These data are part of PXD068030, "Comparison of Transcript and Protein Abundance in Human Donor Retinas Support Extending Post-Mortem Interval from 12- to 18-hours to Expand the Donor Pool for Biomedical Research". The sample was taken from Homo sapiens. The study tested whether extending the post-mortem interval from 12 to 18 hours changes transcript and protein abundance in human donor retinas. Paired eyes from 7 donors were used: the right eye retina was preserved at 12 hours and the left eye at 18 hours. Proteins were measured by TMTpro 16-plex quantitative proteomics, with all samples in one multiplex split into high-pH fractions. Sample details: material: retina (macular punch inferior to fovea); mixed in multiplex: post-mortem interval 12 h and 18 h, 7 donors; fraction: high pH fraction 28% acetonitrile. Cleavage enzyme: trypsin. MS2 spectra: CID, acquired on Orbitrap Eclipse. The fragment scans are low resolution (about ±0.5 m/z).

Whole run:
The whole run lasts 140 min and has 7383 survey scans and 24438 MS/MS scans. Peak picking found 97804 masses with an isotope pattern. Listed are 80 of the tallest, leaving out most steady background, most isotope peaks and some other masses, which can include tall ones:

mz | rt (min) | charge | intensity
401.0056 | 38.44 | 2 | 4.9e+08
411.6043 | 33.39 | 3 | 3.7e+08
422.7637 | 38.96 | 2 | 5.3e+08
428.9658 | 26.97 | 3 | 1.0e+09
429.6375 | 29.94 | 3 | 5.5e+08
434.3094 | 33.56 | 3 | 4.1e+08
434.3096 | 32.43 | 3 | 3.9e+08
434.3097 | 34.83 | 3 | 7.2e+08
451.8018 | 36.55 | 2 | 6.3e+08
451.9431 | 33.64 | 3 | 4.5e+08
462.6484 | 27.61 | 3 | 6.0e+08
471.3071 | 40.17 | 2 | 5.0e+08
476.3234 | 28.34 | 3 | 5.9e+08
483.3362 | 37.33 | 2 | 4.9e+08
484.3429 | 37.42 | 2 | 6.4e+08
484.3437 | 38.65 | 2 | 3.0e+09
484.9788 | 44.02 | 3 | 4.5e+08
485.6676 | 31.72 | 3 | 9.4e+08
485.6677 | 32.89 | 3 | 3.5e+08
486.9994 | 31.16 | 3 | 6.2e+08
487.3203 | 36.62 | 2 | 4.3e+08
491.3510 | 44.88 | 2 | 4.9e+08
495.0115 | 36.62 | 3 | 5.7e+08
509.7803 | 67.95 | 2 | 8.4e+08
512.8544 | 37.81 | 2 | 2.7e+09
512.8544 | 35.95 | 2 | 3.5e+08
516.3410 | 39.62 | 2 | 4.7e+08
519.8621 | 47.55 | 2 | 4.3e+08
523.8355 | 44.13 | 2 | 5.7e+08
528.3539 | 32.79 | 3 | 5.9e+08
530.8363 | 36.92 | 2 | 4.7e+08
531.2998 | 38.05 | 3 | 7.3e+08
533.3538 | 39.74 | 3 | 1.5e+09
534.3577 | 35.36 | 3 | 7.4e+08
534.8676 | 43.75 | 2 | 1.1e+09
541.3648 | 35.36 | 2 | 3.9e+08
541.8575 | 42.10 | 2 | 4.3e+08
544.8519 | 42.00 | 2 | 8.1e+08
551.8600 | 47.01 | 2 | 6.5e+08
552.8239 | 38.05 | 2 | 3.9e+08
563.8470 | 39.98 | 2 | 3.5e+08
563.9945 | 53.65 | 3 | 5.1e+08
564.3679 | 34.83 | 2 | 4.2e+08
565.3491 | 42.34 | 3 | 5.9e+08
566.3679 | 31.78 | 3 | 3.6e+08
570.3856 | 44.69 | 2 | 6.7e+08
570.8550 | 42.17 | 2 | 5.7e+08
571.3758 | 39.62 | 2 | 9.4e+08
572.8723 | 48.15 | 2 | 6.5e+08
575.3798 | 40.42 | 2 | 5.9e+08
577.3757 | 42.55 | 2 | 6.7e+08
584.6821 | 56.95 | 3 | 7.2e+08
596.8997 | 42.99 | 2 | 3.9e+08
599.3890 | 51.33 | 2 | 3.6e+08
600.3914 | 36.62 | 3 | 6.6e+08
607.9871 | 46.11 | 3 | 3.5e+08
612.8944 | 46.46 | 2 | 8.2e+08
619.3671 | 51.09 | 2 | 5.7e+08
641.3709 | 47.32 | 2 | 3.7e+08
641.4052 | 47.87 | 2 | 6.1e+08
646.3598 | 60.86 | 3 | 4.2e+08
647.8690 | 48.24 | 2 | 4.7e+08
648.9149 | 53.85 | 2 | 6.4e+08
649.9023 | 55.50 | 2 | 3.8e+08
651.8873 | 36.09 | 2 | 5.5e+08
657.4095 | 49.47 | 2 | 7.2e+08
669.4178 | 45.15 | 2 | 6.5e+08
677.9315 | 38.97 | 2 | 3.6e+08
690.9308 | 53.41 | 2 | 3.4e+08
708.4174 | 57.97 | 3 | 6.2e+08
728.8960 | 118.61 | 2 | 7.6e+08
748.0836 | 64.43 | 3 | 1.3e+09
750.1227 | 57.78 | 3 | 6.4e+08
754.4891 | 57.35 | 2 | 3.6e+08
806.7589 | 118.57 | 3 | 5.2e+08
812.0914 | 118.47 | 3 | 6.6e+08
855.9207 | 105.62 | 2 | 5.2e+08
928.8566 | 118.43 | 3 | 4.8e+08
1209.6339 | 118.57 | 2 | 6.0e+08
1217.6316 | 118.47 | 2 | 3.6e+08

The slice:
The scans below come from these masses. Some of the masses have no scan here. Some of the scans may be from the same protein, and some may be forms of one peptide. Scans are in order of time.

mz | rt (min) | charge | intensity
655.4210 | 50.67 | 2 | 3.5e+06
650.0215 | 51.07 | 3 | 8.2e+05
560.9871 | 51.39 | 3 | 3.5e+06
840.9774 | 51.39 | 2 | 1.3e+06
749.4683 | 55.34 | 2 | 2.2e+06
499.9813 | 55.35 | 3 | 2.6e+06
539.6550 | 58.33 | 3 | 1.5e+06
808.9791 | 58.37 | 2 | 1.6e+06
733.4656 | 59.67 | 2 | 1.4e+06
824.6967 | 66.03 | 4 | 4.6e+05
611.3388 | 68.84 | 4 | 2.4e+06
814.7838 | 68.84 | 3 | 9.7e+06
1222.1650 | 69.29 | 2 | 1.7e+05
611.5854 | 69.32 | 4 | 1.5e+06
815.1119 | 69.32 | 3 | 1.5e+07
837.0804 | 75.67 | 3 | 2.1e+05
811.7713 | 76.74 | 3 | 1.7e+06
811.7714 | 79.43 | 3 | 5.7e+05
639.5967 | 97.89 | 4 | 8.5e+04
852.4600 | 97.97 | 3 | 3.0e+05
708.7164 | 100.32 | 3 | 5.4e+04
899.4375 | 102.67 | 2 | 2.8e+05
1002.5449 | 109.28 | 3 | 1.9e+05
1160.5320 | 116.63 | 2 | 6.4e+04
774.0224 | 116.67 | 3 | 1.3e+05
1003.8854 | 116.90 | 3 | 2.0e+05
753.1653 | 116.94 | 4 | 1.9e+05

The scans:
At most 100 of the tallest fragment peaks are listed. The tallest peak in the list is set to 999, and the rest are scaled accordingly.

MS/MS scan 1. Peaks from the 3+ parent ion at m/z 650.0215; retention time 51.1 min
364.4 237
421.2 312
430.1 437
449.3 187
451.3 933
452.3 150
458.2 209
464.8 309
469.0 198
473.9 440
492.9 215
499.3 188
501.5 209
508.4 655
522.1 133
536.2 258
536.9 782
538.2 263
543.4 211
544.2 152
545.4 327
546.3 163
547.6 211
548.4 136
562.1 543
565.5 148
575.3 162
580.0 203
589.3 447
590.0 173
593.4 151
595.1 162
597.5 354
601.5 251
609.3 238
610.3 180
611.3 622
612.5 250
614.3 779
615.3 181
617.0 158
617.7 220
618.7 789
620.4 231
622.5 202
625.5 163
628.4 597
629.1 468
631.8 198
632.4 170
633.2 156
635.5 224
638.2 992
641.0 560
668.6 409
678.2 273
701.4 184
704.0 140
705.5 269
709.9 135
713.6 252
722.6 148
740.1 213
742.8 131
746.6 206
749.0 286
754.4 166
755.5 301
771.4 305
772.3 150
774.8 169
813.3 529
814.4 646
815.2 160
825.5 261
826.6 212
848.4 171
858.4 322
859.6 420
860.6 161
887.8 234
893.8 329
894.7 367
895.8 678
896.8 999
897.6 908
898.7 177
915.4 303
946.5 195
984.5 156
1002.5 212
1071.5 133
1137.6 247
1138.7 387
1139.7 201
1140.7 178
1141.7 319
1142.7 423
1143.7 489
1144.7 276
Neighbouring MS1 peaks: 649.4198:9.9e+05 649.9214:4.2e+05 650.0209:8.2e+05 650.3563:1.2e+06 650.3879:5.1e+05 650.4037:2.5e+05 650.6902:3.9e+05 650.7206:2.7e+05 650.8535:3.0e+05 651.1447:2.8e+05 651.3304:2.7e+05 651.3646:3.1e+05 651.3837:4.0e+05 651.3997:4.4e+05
Peak annotations: y1 +K(+304.21) at 451.3, y2 +C(+57.02) at 611.3, y3 +C(+57.02) at 771.4, y4 +S at 858.4, y5 +G at 915.4, y6 +S at 1002.5, y7^2 +S at 545.4, b6 at 859.6, b7 +S at 946.5, b7^2 at 473.9, b10^2 +SGS at 589.3, y1 13C at 452.3, y3 13C at 772.3, b6 13C at 860.6
Interpretation: (+304.21)-GAIVTISSGSC(+57.02)C(+57.02)K(+304.21)
Match confidence: 0.99
Runners-up: none found
Source protein: Inactive hydroxysteroid dehydrogenase-like protein 1 (HSDL1, Q3SXM5)

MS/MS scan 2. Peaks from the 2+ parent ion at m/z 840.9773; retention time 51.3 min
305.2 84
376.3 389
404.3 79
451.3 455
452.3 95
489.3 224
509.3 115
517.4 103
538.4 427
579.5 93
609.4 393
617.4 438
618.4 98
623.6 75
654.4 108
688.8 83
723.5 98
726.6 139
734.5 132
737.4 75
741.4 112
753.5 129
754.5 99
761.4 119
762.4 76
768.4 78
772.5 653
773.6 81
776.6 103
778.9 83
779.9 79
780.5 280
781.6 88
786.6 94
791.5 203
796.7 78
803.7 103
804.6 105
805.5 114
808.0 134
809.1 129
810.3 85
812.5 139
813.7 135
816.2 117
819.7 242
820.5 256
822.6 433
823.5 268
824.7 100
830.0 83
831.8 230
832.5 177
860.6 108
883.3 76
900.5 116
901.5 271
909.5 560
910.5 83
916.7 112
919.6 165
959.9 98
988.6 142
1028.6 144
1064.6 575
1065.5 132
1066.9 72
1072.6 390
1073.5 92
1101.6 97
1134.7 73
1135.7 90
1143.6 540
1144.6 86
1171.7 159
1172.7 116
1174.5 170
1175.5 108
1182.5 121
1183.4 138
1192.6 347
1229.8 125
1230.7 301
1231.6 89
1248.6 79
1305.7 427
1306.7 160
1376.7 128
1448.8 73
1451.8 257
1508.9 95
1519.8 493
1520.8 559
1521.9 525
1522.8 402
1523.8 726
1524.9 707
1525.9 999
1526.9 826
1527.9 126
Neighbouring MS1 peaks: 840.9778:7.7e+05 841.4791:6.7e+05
Peak annotations: y1 +K(+304.21) at 451.3, y2 +S at 538.4, y3 +A at 609.4, y4 +Y at 772.5, y5 +E at 901.5, y6 +Y at 1064.6, y7 +Q at 1192.6, y8 +L at 1305.7, b1 +(+304.21)-A at 376.3, b2 +L at 489.3, b3 +Q at 617.4, b4 +Y at 780.5, b5 +E at 909.5, b6 +Y at 1072.6, b7 +A at 1143.6, b8 +S at 1230.7, y1 13C at 452.3, b3 13C at 618.4, y4 13C at 773.6, b4 13C at 781.6, b5 13C at 910.5, y6 13C at 1065.5, b6 13C at 1073.5, b7 13C at 1144.6, b8 13C at 1231.6, y8 13C at 1306.7
Interpretation: (+304.21)-ALQYEYASK(+304.21)
Match confidence: 0.99
Runners-up: none found
Source protein: Inactive hydroxysteroid dehydrogenase-like protein 1 (HSDL1, Q3SXM5)

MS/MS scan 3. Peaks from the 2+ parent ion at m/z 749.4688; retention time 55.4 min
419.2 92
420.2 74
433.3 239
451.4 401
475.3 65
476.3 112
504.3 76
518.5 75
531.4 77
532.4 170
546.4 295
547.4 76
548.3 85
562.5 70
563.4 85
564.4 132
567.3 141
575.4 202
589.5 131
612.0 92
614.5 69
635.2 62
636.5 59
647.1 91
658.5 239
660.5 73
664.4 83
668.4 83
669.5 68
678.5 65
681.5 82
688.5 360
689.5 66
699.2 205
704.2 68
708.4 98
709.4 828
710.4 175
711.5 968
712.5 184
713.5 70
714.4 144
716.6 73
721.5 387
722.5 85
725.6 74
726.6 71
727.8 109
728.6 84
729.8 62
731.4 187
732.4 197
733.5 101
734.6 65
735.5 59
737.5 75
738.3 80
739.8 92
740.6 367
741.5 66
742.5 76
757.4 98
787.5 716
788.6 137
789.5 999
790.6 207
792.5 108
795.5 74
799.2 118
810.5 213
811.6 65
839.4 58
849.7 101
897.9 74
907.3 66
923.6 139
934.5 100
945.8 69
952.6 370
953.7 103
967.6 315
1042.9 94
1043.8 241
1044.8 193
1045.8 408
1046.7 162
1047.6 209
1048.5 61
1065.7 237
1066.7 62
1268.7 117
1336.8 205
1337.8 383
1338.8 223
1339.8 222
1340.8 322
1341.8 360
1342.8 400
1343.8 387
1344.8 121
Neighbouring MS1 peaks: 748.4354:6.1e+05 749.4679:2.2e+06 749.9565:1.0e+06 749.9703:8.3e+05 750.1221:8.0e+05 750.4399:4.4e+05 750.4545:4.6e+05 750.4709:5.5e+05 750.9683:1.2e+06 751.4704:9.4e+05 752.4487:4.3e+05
Peak annotations: y1 +K(+304.21) at 451.4, y2 +Y at 614.5, y3 +P at 711.5, y4 +V at 810.5, y5 +I at 923.6, b2 +(+304.21)-GN at 476.3, b3 +V at 575.4, b4 +I at 688.5, b5 +V at 787.5, b7 +PY at 1047.6, y1-H2O at 433.3, a4 at 660.5, precursor-H2O^2 at 740.6, b4 13C at 689.5, y3 13C at 712.5, b5 13C at 788.6, y4 13C at 811.6, b7 13C at 1048.5
Interpretation: (+304.21)-GNVIVPYK(+304.21)
Match confidence: 0.90
Runners-up: none found
Source protein: Sodium/calcium exchanger 1 (SLC8A1, P32418)

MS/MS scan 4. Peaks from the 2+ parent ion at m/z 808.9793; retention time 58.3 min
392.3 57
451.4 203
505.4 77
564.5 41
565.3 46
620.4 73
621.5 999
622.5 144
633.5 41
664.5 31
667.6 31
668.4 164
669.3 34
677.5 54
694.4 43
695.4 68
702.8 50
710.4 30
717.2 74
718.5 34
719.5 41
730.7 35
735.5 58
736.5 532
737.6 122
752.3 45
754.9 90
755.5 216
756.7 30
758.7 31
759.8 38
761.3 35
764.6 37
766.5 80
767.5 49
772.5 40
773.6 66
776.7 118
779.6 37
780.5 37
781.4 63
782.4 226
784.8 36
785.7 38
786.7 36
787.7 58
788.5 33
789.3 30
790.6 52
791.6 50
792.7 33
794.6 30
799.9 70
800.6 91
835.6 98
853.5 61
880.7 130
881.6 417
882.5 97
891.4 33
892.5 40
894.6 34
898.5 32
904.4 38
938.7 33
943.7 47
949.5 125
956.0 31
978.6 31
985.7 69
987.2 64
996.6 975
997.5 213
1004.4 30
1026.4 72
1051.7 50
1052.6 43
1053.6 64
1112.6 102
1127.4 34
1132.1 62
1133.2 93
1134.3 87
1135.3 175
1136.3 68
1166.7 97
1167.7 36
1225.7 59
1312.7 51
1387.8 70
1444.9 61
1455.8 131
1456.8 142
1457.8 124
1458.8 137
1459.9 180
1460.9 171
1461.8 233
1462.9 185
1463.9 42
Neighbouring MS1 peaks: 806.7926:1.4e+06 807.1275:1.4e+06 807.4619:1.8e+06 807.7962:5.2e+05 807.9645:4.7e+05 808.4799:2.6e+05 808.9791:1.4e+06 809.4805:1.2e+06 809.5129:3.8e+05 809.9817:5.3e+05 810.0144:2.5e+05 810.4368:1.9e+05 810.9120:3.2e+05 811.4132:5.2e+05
Peak annotations: y1 +K(+304.21) at 451.4, y2 +L at 564.5, y3 +G at 621.5, y4 +N(+0.98) at 736.5, y5 +V at 835.6, y6 +N at 949.5, y7 +Y at 1112.6, y8 +L at 1225.7, b1 +(+304.21)-S at 392.3, b2 +L at 505.4, b3 +Y at 668.4, b4 +N at 782.4, b5 +V at 881.6, b6 +N(+0.98) at 996.6, b7 +G at 1053.6, b8 +L at 1166.7, y4-H2O at 718.5, y4-NH3 at 719.5, b4-H2O at 764.6, b6-H2O at 978.6, y3 13C at 622.5, b3 13C at 669.3, y4 13C at 737.6, b5 13C at 882.5, b6 13C at 997.5, b8 13C at 1167.7
Interpretation: (+304.21)-SLYNVN(+0.98)GLK(+304.21)
Match confidence: 0.99
Runners-up: none found
Source protein: Aspartyl/asparaginyl beta-hydroxylase (ASPH, Q12797)

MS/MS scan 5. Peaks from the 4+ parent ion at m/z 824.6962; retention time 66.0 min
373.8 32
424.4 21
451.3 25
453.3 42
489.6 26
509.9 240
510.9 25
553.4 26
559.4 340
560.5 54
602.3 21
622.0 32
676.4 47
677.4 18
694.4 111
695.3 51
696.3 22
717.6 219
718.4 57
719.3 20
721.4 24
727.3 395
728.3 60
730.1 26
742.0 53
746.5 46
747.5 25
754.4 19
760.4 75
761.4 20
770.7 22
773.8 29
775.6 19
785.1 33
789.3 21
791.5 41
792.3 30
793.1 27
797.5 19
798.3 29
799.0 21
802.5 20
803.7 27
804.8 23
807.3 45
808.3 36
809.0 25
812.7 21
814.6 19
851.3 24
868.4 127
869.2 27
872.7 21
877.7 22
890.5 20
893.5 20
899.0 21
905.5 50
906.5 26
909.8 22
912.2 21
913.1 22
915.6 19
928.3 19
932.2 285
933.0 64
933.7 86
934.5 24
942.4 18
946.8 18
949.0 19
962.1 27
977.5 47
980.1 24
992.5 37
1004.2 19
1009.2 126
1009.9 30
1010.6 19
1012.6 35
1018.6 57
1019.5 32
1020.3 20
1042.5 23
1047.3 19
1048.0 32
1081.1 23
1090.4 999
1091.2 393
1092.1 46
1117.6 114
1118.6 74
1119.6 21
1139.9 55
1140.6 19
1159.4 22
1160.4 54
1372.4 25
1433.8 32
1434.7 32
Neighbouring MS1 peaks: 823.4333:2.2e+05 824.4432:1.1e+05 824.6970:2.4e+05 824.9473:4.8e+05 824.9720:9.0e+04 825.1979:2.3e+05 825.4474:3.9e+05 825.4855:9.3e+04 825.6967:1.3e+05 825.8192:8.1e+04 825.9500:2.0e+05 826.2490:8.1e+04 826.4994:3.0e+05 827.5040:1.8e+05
Peak annotations: y5 at 553.4, y9 at 977.5, y13 at 1433.8, y13^2 at 717.6, y14^2 +K(+304.21) at 933.7, y17^2 +PSE at 1090.4, y17^3 at 727.3, y22^3 at 868.4, b4 at 694.4, b5 +P at 791.5, b7 +GG at 905.5, b8 +L at 1018.6, b8^2 at 509.9, b9 +V at 1117.6, b9^2 at 559.4, b13^2 at 932.2, b4-H2O at 676.4, b4-H2O 13C at 677.4, b4 13C at 695.3, b7 13C at 906.5, b8 13C at 1019.5, b9 13C at 1118.6, y13 13C at 1434.7
Interpretation: (+304.21)-AC(+57.02)SAPGGLVPSEK(+304.21)PPMMPQAQPAIPR
Match confidence: 0.90
Runners-up: none found
Source protein: Phospholipid transfer protein C2CD2L (C2CD2L, O14523)

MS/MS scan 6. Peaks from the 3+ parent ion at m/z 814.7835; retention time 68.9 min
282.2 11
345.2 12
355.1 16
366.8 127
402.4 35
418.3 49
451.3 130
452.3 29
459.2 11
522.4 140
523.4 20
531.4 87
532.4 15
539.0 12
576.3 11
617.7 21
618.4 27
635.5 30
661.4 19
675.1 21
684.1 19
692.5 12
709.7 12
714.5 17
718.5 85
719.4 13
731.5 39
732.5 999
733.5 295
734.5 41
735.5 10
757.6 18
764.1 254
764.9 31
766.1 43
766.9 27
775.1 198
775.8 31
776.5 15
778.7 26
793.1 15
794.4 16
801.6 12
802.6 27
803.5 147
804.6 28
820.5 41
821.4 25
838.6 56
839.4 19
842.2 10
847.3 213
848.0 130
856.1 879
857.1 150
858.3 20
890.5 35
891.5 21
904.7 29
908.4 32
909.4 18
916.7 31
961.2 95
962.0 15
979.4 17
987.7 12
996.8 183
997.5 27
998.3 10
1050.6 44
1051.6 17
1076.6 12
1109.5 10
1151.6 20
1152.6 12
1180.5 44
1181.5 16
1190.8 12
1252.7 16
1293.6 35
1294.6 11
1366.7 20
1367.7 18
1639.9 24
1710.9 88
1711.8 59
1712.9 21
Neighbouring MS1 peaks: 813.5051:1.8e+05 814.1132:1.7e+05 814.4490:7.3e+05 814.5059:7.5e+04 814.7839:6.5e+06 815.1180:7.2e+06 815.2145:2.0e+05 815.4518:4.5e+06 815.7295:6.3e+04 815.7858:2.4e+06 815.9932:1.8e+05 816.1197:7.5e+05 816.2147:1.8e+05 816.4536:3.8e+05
Peak annotations: y1 +K(+304.21) at 451.3, y2 +A at 522.4, y3 +L at 635.5, y6 +LAP at 916.7, b1 +(+304.21)-I at 418.3, b2 +I at 531.4, b6 at 890.5, b7 +C(+57.02) at 1050.6, b8 +T at 1151.6, b9 +T at 1252.7, b10 +N at 1366.7, b11^2 +C(+57.02) at 764.1, b15^2 at 961.2, b16^2 +A at 996.8, b9-H2O^2 at 617.7, b10-H2O^2 at 675.1, y4^2 or b4^2 at 366.8, y4 or b4 at 732.5, y5 or b5 at 803.5, y13^2 or b13^2 at 856.1, y13 or b13 at 1710.9, y1 13C at 452.3, y2 13C at 523.4, b2 13C at 532.4, b6 13C at 891.5, b7 13C at 1051.6, b8 13C at 1152.6, b10 13C at 1367.7
Interpretation: (+304.21)-IISNASC(+57.02)TTNC(+57.02)LAPLAK(+304.21)
Match confidence: 0.99
Runners-up: none found
Source protein: Glyceraldehyde-3-phosphate dehydrogenase (GAPDH, P04406)

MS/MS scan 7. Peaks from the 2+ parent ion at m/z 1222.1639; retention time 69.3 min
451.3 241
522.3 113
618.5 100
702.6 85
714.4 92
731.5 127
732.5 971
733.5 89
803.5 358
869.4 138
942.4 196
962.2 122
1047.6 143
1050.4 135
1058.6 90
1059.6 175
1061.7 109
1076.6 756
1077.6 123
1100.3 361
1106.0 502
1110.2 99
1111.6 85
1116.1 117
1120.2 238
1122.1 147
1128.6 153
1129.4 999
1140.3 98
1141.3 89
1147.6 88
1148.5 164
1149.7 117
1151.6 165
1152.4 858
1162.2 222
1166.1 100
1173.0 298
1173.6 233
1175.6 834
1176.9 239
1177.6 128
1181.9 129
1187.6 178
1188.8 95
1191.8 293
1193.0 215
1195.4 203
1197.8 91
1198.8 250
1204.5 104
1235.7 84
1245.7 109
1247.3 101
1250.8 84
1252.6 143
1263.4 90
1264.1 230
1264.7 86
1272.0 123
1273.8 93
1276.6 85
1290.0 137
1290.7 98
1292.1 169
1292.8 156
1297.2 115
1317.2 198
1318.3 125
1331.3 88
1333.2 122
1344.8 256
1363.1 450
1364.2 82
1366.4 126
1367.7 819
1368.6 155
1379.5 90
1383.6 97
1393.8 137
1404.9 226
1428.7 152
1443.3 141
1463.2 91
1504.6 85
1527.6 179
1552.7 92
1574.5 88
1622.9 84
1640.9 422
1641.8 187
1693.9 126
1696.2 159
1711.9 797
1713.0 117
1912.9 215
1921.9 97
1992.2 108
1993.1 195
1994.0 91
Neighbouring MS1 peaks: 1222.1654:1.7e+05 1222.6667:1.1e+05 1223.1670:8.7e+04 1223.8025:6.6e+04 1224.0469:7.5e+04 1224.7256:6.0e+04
Against scan 6, the neutral mass is about 0.98 Da heavier. Shared peaks include scan 6's b7, b8, b9, y1 and y2.
Peak annotations: y1 +K(+304.21) at 451.3, y2 +A at 522.3, y7 at 1076.6, y8 +N(+0.98) at 1191.8, y9 +T at 1292.8, y10 +T at 1393.8, y12 +SC(+57.02) at 1640.9, y13 +A at 1711.9, y15 +SN at 1912.9, b3 +(+304.21)-IIS at 618.5, b7 at 1050.4, b8 +T at 1151.6, b9 +T at 1252.6, b10 +N(+0.98) at 1367.7, b15 at 1921.9, b16 +A at 1993.1, y7-H2O at 1058.6, y7-NH3 at 1059.6, b4-H2O at 714.4, b9-NH3 at 1235.7, y4 or b4 at 732.5, y5 or b5 at 803.5, y12-H2O or b12-H2O at 1622.9, b13-H2O or y13-H2O at 1693.9, y7 13C at 1077.6, y8 13C at 1193.0, b10 13C at 1368.6, y12 13C at 1641.8, y13 13C at 1713.0, b16 13C at 1994.0
Interpretation: (+304.21)-IISNASC(+57.02)TTN(+0.98)C(+57.02)LAPLAK(+304.21)
Match confidence: 0.90
Runners-up: (+304.21)-IISN(+0.98)ASC(+57.02)TTNC(+57.02)LAPLAK(+304.21) (prob. 0.05)
Source protein: Glyceraldehyde-3-phosphate dehydrogenase (GAPDH, P04406)

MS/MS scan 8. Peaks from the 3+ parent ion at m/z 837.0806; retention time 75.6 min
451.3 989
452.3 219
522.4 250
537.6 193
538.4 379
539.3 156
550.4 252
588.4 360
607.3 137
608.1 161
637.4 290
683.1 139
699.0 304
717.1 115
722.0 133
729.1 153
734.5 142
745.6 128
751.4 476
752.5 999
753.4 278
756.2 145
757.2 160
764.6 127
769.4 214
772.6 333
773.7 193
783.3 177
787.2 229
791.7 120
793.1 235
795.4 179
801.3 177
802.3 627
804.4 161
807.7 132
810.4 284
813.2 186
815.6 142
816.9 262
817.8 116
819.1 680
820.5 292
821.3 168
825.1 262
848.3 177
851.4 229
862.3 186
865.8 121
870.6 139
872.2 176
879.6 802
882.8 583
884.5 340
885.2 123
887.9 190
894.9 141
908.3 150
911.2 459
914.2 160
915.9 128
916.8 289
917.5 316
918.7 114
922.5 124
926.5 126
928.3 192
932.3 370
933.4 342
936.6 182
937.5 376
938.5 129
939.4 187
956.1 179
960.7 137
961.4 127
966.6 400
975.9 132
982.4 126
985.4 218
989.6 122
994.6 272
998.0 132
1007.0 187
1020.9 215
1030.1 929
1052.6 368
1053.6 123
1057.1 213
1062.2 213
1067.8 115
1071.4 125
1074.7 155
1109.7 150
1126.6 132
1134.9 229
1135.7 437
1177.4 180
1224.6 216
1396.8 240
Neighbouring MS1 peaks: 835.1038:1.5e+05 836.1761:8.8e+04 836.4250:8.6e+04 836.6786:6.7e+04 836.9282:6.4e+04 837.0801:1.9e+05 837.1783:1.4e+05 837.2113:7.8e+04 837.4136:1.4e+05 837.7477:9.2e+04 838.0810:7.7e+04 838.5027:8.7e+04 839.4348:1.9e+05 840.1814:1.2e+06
Peak annotations: y1 +K(+304.21) at 451.3, y2 +A at 522.4, y3 +D at 637.4, y4 +D at 752.5, y5 +V at 851.4, y6 +D at 966.6, y15^2 at 961.4, b3 +(+304.21)-LGI at 588.4, b4 +Y at 751.4, b6 +DA at 937.5, b7 +D at 1052.6, b9 +GD at 1224.6, b11^2 +GD at 699.0, b12^2 +F at 772.6, b14^2 +DV at 879.6, b16^2 +DD at 994.6, b17^2 +A at 1030.1, y1 13C at 452.3, y4 13C at 753.4, b6 13C at 938.5, b7 13C at 1053.6
Interpretation: (+304.21)-LGIYDADGDGDFDVDDAK(+304.21)
Match confidence: 0.99
Runners-up: none found
Source protein: Aspartyl/asparaginyl beta-hydroxylase (ASPH, Q12797)

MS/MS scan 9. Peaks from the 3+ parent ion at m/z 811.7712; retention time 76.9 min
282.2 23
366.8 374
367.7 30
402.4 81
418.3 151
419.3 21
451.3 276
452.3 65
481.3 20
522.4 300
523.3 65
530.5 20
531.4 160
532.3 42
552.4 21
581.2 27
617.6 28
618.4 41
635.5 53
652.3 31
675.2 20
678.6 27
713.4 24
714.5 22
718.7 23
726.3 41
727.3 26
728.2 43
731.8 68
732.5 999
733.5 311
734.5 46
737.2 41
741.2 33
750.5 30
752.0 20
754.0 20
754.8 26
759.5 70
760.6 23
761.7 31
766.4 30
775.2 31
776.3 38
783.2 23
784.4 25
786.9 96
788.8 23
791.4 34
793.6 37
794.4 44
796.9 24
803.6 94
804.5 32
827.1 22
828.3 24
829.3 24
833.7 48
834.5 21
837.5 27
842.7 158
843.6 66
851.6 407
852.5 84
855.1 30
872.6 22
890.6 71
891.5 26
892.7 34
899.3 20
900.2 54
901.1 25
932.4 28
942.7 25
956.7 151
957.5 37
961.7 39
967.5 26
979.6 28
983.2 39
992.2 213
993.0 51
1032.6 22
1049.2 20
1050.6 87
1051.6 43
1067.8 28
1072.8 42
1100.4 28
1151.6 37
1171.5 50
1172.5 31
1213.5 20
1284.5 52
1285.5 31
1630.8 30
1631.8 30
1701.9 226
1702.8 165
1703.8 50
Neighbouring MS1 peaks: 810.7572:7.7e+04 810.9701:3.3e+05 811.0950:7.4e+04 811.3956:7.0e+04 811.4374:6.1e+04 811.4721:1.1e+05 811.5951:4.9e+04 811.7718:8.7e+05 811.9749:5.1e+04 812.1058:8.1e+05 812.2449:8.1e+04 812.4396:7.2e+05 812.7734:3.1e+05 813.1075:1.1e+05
Against scan 6, the neutral mass is about 9.04 Da lighter. The peaks in common include that scan's b1, b2, b6, b7, b8, y1, y2 and y3. Moved by the same mass, divided by the ion's charge: that scan's b11^2 to 759.5, b15^2 to 956.7, b16^2 to 992.2.
Peak annotations: y1 +K(+304.21) at 451.3, y2 +A at 522.4, y3 +L at 635.5, y7 at 1067.8, b1 +(+304.21)-I at 418.3, b2 +I at 531.4, b6 at 890.6, b7 +C(+57.02) at 1050.6, b8 +T at 1151.6, b11^2 +TNC(+47.98) at 759.5, b15^2 at 956.7, b16^2 +A at 992.2, b6-H2O at 872.6, b7-H2O at 1032.6, y4^2 or b4^2 at 366.8, y5^2 or b5^2 at 402.4, y4 or b4 at 732.5, y5 or b5 at 803.6, y13-H2O^2 or b13-H2O^2 at 842.7, y13^2 or b13^2 at 851.6, y13 or b13 at 1701.9, b1 13C at 419.3, y1 13C at 452.3, y2 13C at 523.3, b2 13C at 532.3, b6 13C at 891.5, b7 13C at 1051.6
Interpretation: (+304.21)-IISNASC(+57.02)TTNC(+47.98)LAPLAK(+304.21)
Match confidence: 0.60
Runners-up: another sequence or form (prob. 0.40)
Source protein: Glyceraldehyde-3-phosphate dehydrogenase (GAPDH, P04406), if the peptide is right

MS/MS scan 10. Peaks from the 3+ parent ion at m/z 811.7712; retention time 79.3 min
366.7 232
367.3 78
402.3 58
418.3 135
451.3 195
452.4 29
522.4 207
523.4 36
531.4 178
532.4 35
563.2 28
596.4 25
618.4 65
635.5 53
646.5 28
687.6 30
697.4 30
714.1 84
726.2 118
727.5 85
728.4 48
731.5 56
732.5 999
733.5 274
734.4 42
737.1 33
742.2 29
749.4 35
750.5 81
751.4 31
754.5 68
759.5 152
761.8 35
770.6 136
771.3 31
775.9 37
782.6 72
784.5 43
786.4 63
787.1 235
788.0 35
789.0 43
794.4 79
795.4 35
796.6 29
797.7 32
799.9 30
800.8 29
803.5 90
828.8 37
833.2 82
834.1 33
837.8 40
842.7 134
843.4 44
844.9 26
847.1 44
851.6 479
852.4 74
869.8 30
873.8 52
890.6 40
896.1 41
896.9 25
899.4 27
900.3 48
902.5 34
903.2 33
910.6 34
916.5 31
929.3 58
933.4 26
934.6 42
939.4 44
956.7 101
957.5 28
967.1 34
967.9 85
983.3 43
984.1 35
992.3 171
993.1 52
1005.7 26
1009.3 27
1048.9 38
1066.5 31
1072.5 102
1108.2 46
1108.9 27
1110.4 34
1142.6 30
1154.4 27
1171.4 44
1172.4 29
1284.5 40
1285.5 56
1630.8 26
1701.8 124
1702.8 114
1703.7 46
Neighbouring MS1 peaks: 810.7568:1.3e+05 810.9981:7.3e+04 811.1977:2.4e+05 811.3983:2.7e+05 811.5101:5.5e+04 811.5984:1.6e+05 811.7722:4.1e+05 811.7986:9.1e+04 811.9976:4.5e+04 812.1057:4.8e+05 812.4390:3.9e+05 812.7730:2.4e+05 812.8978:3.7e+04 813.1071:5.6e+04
Compared with scan 6, this peptide measures about 9.04 Da lighter. The peaks in common include scan 6's b1, b2, b6, y1, y2 and y3. Moved by the same mass, divided by the ion's charge: scan 6's b8 to 1142.6, b11^2 to 759.5, b15^2 to 956.7, b16^2 to 992.3.
Peak annotations: y1 +K(+304.21) at 451.3, y2 +A at 522.4, y3 +L at 635.5, y4 +P at 732.5, y9^2 at 646.5, b1 +(+304.21)-I at 418.3, b2 +I at 531.4, b6 at 890.6, b8 +C(+47.98)T at 1142.6, b11^2 +TNC(+57.02) at 759.5, b15^2 at 956.7, b16^2 +A at 992.3, b11-H2O^2 at 750.5, y4^2 or b4^2 at 366.7, y5 or b5 at 803.5, y13^2 or b13^2 at 851.6, y13 or b13 at 1701.8, y1 13C at 452.4, y2 13C at 523.4, b2 13C at 532.4, y4 13C at 733.5
Interpretation: (+304.21)-IISNASC(+47.98)TTNC(+57.02)LAPLAK(+304.21)
Match confidence: 0.60
Runners-up: another sequence or form (prob. 0.40)
Source protein: Glyceraldehyde-3-phosphate dehydrogenase (GAPDH, P04406), if the peptide is right

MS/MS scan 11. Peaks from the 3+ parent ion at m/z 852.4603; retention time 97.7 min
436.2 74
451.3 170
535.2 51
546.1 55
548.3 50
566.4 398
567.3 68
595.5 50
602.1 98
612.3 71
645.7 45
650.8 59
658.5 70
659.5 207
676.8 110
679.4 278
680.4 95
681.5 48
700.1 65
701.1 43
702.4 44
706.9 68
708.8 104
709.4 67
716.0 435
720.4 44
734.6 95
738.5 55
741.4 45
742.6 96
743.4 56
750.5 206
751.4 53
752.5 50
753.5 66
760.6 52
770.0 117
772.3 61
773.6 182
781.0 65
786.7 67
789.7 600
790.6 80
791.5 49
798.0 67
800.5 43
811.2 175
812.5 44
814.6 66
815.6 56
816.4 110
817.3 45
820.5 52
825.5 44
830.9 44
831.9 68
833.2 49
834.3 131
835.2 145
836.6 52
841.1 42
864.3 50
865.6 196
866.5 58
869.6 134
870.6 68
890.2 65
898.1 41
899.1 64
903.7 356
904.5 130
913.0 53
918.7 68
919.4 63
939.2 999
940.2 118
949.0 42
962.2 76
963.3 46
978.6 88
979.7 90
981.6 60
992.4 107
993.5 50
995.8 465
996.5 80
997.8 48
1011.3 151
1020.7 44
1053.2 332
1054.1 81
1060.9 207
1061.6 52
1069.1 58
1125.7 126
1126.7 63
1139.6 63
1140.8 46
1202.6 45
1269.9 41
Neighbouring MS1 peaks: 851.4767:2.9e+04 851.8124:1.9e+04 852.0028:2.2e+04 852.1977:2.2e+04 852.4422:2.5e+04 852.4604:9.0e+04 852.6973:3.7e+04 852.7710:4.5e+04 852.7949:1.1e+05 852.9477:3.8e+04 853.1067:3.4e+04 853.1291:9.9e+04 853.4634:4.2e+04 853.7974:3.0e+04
Peak annotations: y1 +K(+304.21) at 451.3, y2 +D at 566.4, y3 +L at 679.4, y4 +A at 750.5, y5 +D at 865.6, y6 +L at 978.6, y7 +F at 1125.7, b3 +(+304.21)-IGH at 612.3, b4 +E at 741.4, b9^2 at 659.5, b10^2 +I at 716.0, b11^2 +F at 789.7, b13^2 +LD at 903.7, b14^2 +A at 939.2, b15^2 +L at 995.8, b16^2 +D at 1053.2, y2-H2O at 548.3, y2 13C at 567.3, y3 13C at 680.4, y4 13C at 751.4, y5 13C at 866.5, y7 13C at 1126.7
Interpretation: (+304.21)-IGHEN(+0.98)GEFQIFLDALDK(+304.21)
Match confidence: 0.90
Runners-up: none found
Source protein: Carbonic anhydrase 3 (CA3, P07451)

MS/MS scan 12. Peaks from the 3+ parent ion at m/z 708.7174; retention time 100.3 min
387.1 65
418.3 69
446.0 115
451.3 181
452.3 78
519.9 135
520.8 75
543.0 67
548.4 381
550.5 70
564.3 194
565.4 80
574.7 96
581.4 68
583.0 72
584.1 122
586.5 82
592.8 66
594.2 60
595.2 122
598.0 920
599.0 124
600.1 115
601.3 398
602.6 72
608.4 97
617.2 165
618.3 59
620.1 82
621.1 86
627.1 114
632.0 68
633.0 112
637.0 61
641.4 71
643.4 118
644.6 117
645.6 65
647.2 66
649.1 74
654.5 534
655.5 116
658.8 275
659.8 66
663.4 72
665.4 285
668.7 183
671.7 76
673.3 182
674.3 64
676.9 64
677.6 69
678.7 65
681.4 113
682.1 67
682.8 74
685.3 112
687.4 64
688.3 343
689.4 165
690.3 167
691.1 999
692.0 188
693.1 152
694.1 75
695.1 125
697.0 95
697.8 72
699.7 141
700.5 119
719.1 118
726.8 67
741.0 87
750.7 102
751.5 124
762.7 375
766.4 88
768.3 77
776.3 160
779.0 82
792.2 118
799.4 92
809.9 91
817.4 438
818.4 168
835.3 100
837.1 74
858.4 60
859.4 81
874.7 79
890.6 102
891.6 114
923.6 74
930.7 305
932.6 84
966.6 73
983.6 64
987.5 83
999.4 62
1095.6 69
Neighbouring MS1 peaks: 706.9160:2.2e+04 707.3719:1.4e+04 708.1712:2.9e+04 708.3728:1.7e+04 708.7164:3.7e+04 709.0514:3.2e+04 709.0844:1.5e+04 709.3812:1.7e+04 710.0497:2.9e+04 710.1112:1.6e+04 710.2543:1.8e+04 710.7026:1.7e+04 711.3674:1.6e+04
Peak annotations: y5 at 601.3, y6 +S at 688.3, y7 +E at 817.4, y8 +L at 930.7, b5 at 891.6, b7 +FG at 1095.6, b7^2 at 548.4, b8^2 +V at 598.0, b9^2 +L at 654.5, b10^2 +E at 719.1, b11^2 +S at 762.7, y7-H2O at 799.4, y6 13C at 689.4, y7 13C at 818.4
Interpretation: (+304.21)-MIDQVFGVLESPELSR
Match confidence: 0.90
Runners-up: none found
Source protein: Centrosomal protein of 170 kDa protein B (CEP170B, Q9Y4F5)

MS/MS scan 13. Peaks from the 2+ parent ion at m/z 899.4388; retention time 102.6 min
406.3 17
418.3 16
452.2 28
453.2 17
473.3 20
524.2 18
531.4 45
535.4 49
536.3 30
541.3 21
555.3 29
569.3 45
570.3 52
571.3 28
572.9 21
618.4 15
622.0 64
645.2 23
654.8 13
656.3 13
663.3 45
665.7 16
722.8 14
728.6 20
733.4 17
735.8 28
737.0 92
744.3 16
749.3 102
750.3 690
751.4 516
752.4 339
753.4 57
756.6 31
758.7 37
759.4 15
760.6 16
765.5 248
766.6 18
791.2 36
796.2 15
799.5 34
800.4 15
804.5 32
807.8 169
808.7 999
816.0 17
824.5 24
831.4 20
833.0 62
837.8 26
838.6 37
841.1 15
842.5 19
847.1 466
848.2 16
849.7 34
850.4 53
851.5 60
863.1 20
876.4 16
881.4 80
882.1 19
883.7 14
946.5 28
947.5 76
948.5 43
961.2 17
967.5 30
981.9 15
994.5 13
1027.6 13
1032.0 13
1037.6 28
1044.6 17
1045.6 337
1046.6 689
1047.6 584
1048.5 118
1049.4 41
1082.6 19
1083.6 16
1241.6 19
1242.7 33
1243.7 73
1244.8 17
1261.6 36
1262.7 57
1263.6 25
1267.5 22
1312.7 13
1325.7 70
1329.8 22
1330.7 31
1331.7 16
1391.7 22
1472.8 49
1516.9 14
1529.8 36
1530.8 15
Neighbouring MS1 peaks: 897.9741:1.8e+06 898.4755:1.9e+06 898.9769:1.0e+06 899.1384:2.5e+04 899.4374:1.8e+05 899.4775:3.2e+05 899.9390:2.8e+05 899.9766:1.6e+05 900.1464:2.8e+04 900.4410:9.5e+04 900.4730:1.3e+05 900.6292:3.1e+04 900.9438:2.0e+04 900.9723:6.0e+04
Peak annotations: y4 at 473.3, y7 +DNE at 831.4, y10 +SWY at 1267.5, b2 +(+304.21)-LI at 531.4, b4 +SW at 804.5, b5 +Y at 967.5, b8 +DNE at 1325.7, b9 +F at 1472.8, b10 +G at 1529.8, b10 13C at 1530.8
Interpretation: (+304.21)-LISWYDNEFGYS
Match confidence: 0.90
Runners-up: none found
Source protein: Glyceraldehyde-3-phosphate dehydrogenase (GAPDH, P04406)

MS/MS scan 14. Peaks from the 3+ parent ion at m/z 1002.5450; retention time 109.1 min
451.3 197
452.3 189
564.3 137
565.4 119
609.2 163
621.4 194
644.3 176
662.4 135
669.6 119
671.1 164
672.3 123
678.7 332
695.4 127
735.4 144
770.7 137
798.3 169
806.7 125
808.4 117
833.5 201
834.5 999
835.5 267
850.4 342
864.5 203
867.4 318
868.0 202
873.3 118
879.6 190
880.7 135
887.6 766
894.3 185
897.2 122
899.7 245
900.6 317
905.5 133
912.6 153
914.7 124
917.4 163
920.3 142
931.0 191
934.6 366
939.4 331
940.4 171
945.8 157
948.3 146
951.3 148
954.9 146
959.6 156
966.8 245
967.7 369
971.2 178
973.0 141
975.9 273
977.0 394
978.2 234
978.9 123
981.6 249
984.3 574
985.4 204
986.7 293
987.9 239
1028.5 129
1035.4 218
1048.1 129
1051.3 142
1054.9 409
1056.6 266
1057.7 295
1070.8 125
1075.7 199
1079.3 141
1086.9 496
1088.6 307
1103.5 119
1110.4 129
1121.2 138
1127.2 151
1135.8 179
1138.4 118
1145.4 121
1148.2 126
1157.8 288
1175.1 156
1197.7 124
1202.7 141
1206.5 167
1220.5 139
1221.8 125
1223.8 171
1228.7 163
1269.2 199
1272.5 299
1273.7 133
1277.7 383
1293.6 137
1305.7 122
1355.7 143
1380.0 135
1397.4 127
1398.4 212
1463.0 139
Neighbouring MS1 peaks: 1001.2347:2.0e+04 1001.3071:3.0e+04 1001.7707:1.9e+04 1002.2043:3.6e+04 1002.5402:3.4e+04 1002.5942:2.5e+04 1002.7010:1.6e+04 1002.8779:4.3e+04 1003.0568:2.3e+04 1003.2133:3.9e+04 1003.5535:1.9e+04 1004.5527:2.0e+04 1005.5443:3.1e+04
Peak annotations: y1 +K(+304.21) at 451.3, y2 +L at 564.3, y3 +G at 621.4, y5 +DQ at 864.5, y9 at 1293.6, y13^2 at 867.4, y15^2 +LD at 981.6, y17^2 +PL at 1086.9, y21^2 at 1277.7, b5 at 834.5, b8 +PLL at 1157.8, b15^2 at 951.3, b20^2 at 1221.8, b5 13C at 835.5
Interpretation: (+304.21)-FPDGIPLLDPIDDMGIQDQGLK(+304.21)
Match confidence: 0.99
Runners-up: none found
Source protein: Exosome RNA helicase MTR4 (MTREX, P42285)

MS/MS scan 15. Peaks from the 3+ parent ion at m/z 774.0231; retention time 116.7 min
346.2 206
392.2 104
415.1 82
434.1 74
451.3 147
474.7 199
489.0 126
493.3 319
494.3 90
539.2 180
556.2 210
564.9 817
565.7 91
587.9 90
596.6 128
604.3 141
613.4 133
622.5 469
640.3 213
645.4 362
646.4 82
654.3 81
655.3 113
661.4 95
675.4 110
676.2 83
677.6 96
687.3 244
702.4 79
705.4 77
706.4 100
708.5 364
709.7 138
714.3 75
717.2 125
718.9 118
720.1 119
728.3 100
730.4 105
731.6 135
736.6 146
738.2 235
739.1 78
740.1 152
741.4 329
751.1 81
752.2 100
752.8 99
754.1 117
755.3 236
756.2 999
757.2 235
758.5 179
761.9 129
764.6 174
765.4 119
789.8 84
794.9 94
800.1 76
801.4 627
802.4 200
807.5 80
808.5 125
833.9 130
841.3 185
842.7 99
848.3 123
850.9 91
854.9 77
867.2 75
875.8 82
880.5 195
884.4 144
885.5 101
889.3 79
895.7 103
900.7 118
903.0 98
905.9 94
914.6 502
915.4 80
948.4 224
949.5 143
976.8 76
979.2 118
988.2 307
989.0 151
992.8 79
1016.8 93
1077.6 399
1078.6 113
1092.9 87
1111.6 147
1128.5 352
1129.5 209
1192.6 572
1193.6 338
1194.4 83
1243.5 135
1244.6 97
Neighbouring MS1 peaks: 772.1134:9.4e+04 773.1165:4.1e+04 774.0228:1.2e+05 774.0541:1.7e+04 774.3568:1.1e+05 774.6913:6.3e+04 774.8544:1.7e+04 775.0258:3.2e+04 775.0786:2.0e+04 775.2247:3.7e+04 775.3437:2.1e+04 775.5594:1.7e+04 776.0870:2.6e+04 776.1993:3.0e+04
Peak annotations: y3 +GNR at 346.2, y4 +F at 493.3, y5 +F at 640.3, y6 +D at 755.3, y7 +E at 884.4, y9 +PF at 1128.5, y9^2 at 564.9, y10 +D at 1243.5, y10^2 at 622.5, y13^2 +FFE at 833.9, b1 +(+304.21)-S at 392.2, b3 +FD at 654.3, b4 +F at 801.4, b5 +F at 948.4, b6 +E at 1077.6, b7 +D at 1192.6, b8^2 +P at 645.4, b9^2 +F at 718.9, b12^2 +EDF at 914.6, b13^2 +F at 988.2, y4 13C at 494.3, b4 13C at 802.4, y7 13C at 885.5, b5 13C at 949.5, b6 13C at 1078.6, y9 13C at 1129.5, b7 13C at 1193.6, y10 13C at 1244.6
Interpretation: (+304.21)-SFDFFEDPFEDFFGNR
Match confidence: 0.99
Runners-up: none found
Source protein: DnaJ homolog subfamily B member 6 (DNAJB6, O75190)

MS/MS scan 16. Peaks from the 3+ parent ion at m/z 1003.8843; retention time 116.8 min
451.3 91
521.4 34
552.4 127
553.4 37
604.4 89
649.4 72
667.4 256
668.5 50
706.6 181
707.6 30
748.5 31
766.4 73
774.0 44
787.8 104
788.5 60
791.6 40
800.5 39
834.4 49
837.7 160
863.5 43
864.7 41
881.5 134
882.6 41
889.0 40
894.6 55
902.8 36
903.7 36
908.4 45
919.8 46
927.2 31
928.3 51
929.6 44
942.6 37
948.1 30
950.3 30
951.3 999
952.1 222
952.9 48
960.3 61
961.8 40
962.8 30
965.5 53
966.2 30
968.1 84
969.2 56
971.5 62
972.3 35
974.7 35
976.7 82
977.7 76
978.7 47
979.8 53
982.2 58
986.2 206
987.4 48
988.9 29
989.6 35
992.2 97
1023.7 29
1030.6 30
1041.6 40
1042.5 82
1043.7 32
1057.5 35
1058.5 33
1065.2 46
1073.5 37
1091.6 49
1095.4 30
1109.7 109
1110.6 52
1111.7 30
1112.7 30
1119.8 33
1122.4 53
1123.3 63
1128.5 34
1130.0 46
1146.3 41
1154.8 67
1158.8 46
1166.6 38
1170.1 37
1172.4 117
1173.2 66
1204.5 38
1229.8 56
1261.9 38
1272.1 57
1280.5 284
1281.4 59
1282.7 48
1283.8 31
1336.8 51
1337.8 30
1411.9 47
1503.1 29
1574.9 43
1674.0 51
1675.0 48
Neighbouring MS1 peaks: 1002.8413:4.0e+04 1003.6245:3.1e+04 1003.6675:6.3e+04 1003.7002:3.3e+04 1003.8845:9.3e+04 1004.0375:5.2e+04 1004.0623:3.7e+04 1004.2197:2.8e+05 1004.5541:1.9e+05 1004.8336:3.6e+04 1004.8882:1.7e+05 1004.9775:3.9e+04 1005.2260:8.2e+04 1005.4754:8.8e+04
Peak annotations: y1 +K(+304.21) at 451.3, y2 +T at 552.4, y3 +D at 667.4, y4 +V at 766.4, y5 +D at 881.5, y7 +VE at 1109.7, y9 +NL at 1336.8, b3 +(+304.21)-NNA at 604.4, b5 +PV at 800.5, b8 +QIL at 1154.8, b10 +QE at 1411.9, b10^2 at 706.6, b11 +Y at 1574.9, b11^2 at 787.8, b12 +V at 1674.0, b12^2 at 837.7, b14^2 +NL at 951.3, b18^2 at 1172.4, b20^2 +DT at 1280.5, y3-H2O at 649.4, y4-H2O at 748.5, y5-H2O at 863.5, y7-H2O at 1091.6, y2 13C at 553.4, y3 13C at 668.5, y5 13C at 882.6, y7 13C at 1110.6, y9 13C at 1337.8, b12 13C at 1675.0
Interpretation: (+304.21)-NNAPVQILQEYVNLVEDVDTK(+304.21)
Match confidence: 0.99
Runners-up: none found
Source protein: Spermatogenesis-defective protein 39 homolog (VIPAS39, Q9H9C1)

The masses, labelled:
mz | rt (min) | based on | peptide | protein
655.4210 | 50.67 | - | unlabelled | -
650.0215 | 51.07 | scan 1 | (+304.21)-GAIVTISSGSC(+57.02)C(+57.02)K(+304.21) | HSDL1
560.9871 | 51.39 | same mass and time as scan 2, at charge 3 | (+304.21)-ALQYEYASK(+304.21) | HSDL1
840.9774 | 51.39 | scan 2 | (+304.21)-ALQYEYASK(+304.21) | HSDL1
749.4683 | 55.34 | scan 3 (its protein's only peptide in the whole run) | (+304.21)-GNVIVPYK(+304.21) | SLC8A1 (rests on one peptide)
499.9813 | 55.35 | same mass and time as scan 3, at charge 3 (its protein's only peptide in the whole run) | (+304.21)-GNVIVPYK(+304.21) | SLC8A1 (rests on one peptide)
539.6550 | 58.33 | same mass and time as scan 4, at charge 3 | (+304.21)-SLYNVN(+0.98)GLK(+304.21) | ASPH
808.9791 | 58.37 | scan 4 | (+304.21)-SLYNVN(+0.98)GLK(+304.21) | ASPH
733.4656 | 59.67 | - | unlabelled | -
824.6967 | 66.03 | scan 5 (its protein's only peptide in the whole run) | (+304.21)-AC(+57.02)SAPGGLVPSEK(+304.21)PPMMPQAQPAIPR | C2CD2L (rests on one peptide)
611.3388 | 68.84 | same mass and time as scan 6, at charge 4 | (+304.21)-IISNASC(+57.02)TTNC(+57.02)LAPLAK(+304.21) | GAPDH
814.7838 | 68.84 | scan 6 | (+304.21)-IISNASC(+57.02)TTNC(+57.02)LAPLAK(+304.21) | GAPDH
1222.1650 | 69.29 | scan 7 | (+304.21)-IISNASC(+57.02)TTN(+0.98)C(+57.02)LAPLAK(+304.21) (site uncertain) | GAPDH
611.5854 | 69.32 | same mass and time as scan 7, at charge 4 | (+304.21)-IISNASC(+57.02)TTN(+0.98)C(+57.02)LAPLAK(+304.21) (site uncertain) | GAPDH
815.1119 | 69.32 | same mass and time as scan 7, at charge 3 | (+304.21)-IISNASC(+57.02)TTN(+0.98)C(+57.02)LAPLAK(+304.21) (site uncertain) | GAPDH
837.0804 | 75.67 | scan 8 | (+304.21)-LGIYDADGDGDFDVDDAK(+304.21) | ASPH
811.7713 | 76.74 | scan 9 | (+304.21)-IISNASC(+57.02)TTNC(+47.98)LAPLAK(+304.21) (uncertain) | GAPDH, if the peptide is right
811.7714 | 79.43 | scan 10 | (+304.21)-IISNASC(+47.98)TTNC(+57.02)LAPLAK(+304.21) (uncertain) | GAPDH, if the peptide is right
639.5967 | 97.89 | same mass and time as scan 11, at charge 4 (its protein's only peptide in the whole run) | (+304.21)-IGHEN(+0.98)GEFQIFLDALDK(+304.21) | CA3 (rests on one peptide)
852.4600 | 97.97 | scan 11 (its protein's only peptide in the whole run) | (+304.21)-IGHEN(+0.98)GEFQIFLDALDK(+304.21) | CA3 (rests on one peptide)
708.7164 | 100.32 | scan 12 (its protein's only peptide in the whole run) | (+304.21)-MIDQVFGVLESPELSR | CEP170B (rests on one peptide)
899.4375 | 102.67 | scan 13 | (+304.21)-LISWYDNEFGYS | GAPDH
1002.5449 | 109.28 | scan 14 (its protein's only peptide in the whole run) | (+304.21)-FPDGIPLLDPIDDMGIQDQGLK(+304.21) | MTREX (rests on one peptide)
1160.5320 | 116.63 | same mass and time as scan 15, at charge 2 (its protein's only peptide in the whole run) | (+304.21)-SFDFFEDPFEDFFGNR | DNAJB6 (rests on one peptide)
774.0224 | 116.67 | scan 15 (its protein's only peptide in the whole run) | (+304.21)-SFDFFEDPFEDFFGNR | DNAJB6 (rests on one peptide)
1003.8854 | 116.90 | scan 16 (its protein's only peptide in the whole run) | (+304.21)-NNAPVQILQEYVNLVEDVDTK(+304.21) | VIPAS39 (rests on one peptide)
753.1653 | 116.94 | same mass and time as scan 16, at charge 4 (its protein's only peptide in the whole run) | (+304.21)-NNAPVQILQEYVNLVEDVDTK(+304.21) | VIPAS39 (rests on one peptide)

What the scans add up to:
- Scans 1 and 2: 2 peptides of Inactive hydroxysteroid dehydrogenase-like protein 1 (HSDL1, Q3SXM5). These scans cover residues 198-210 and 231-239 of its 330 residues.
- Scans 4 and 8: 2 peptides of Aspartyl/asparaginyl beta-hydroxylase (ASPH, Q12797). These scans cover residues 87-104 and 563-571 of its 758 residues.
- Scans 6, 7 and 13: 2 peptides of Glyceraldehyde-3-phosphate dehydrogenase (GAPDH, P04406). These scans cover residues 146-162 and 310-321 of its 335 residues. Scans 9 and 10 may belong here too.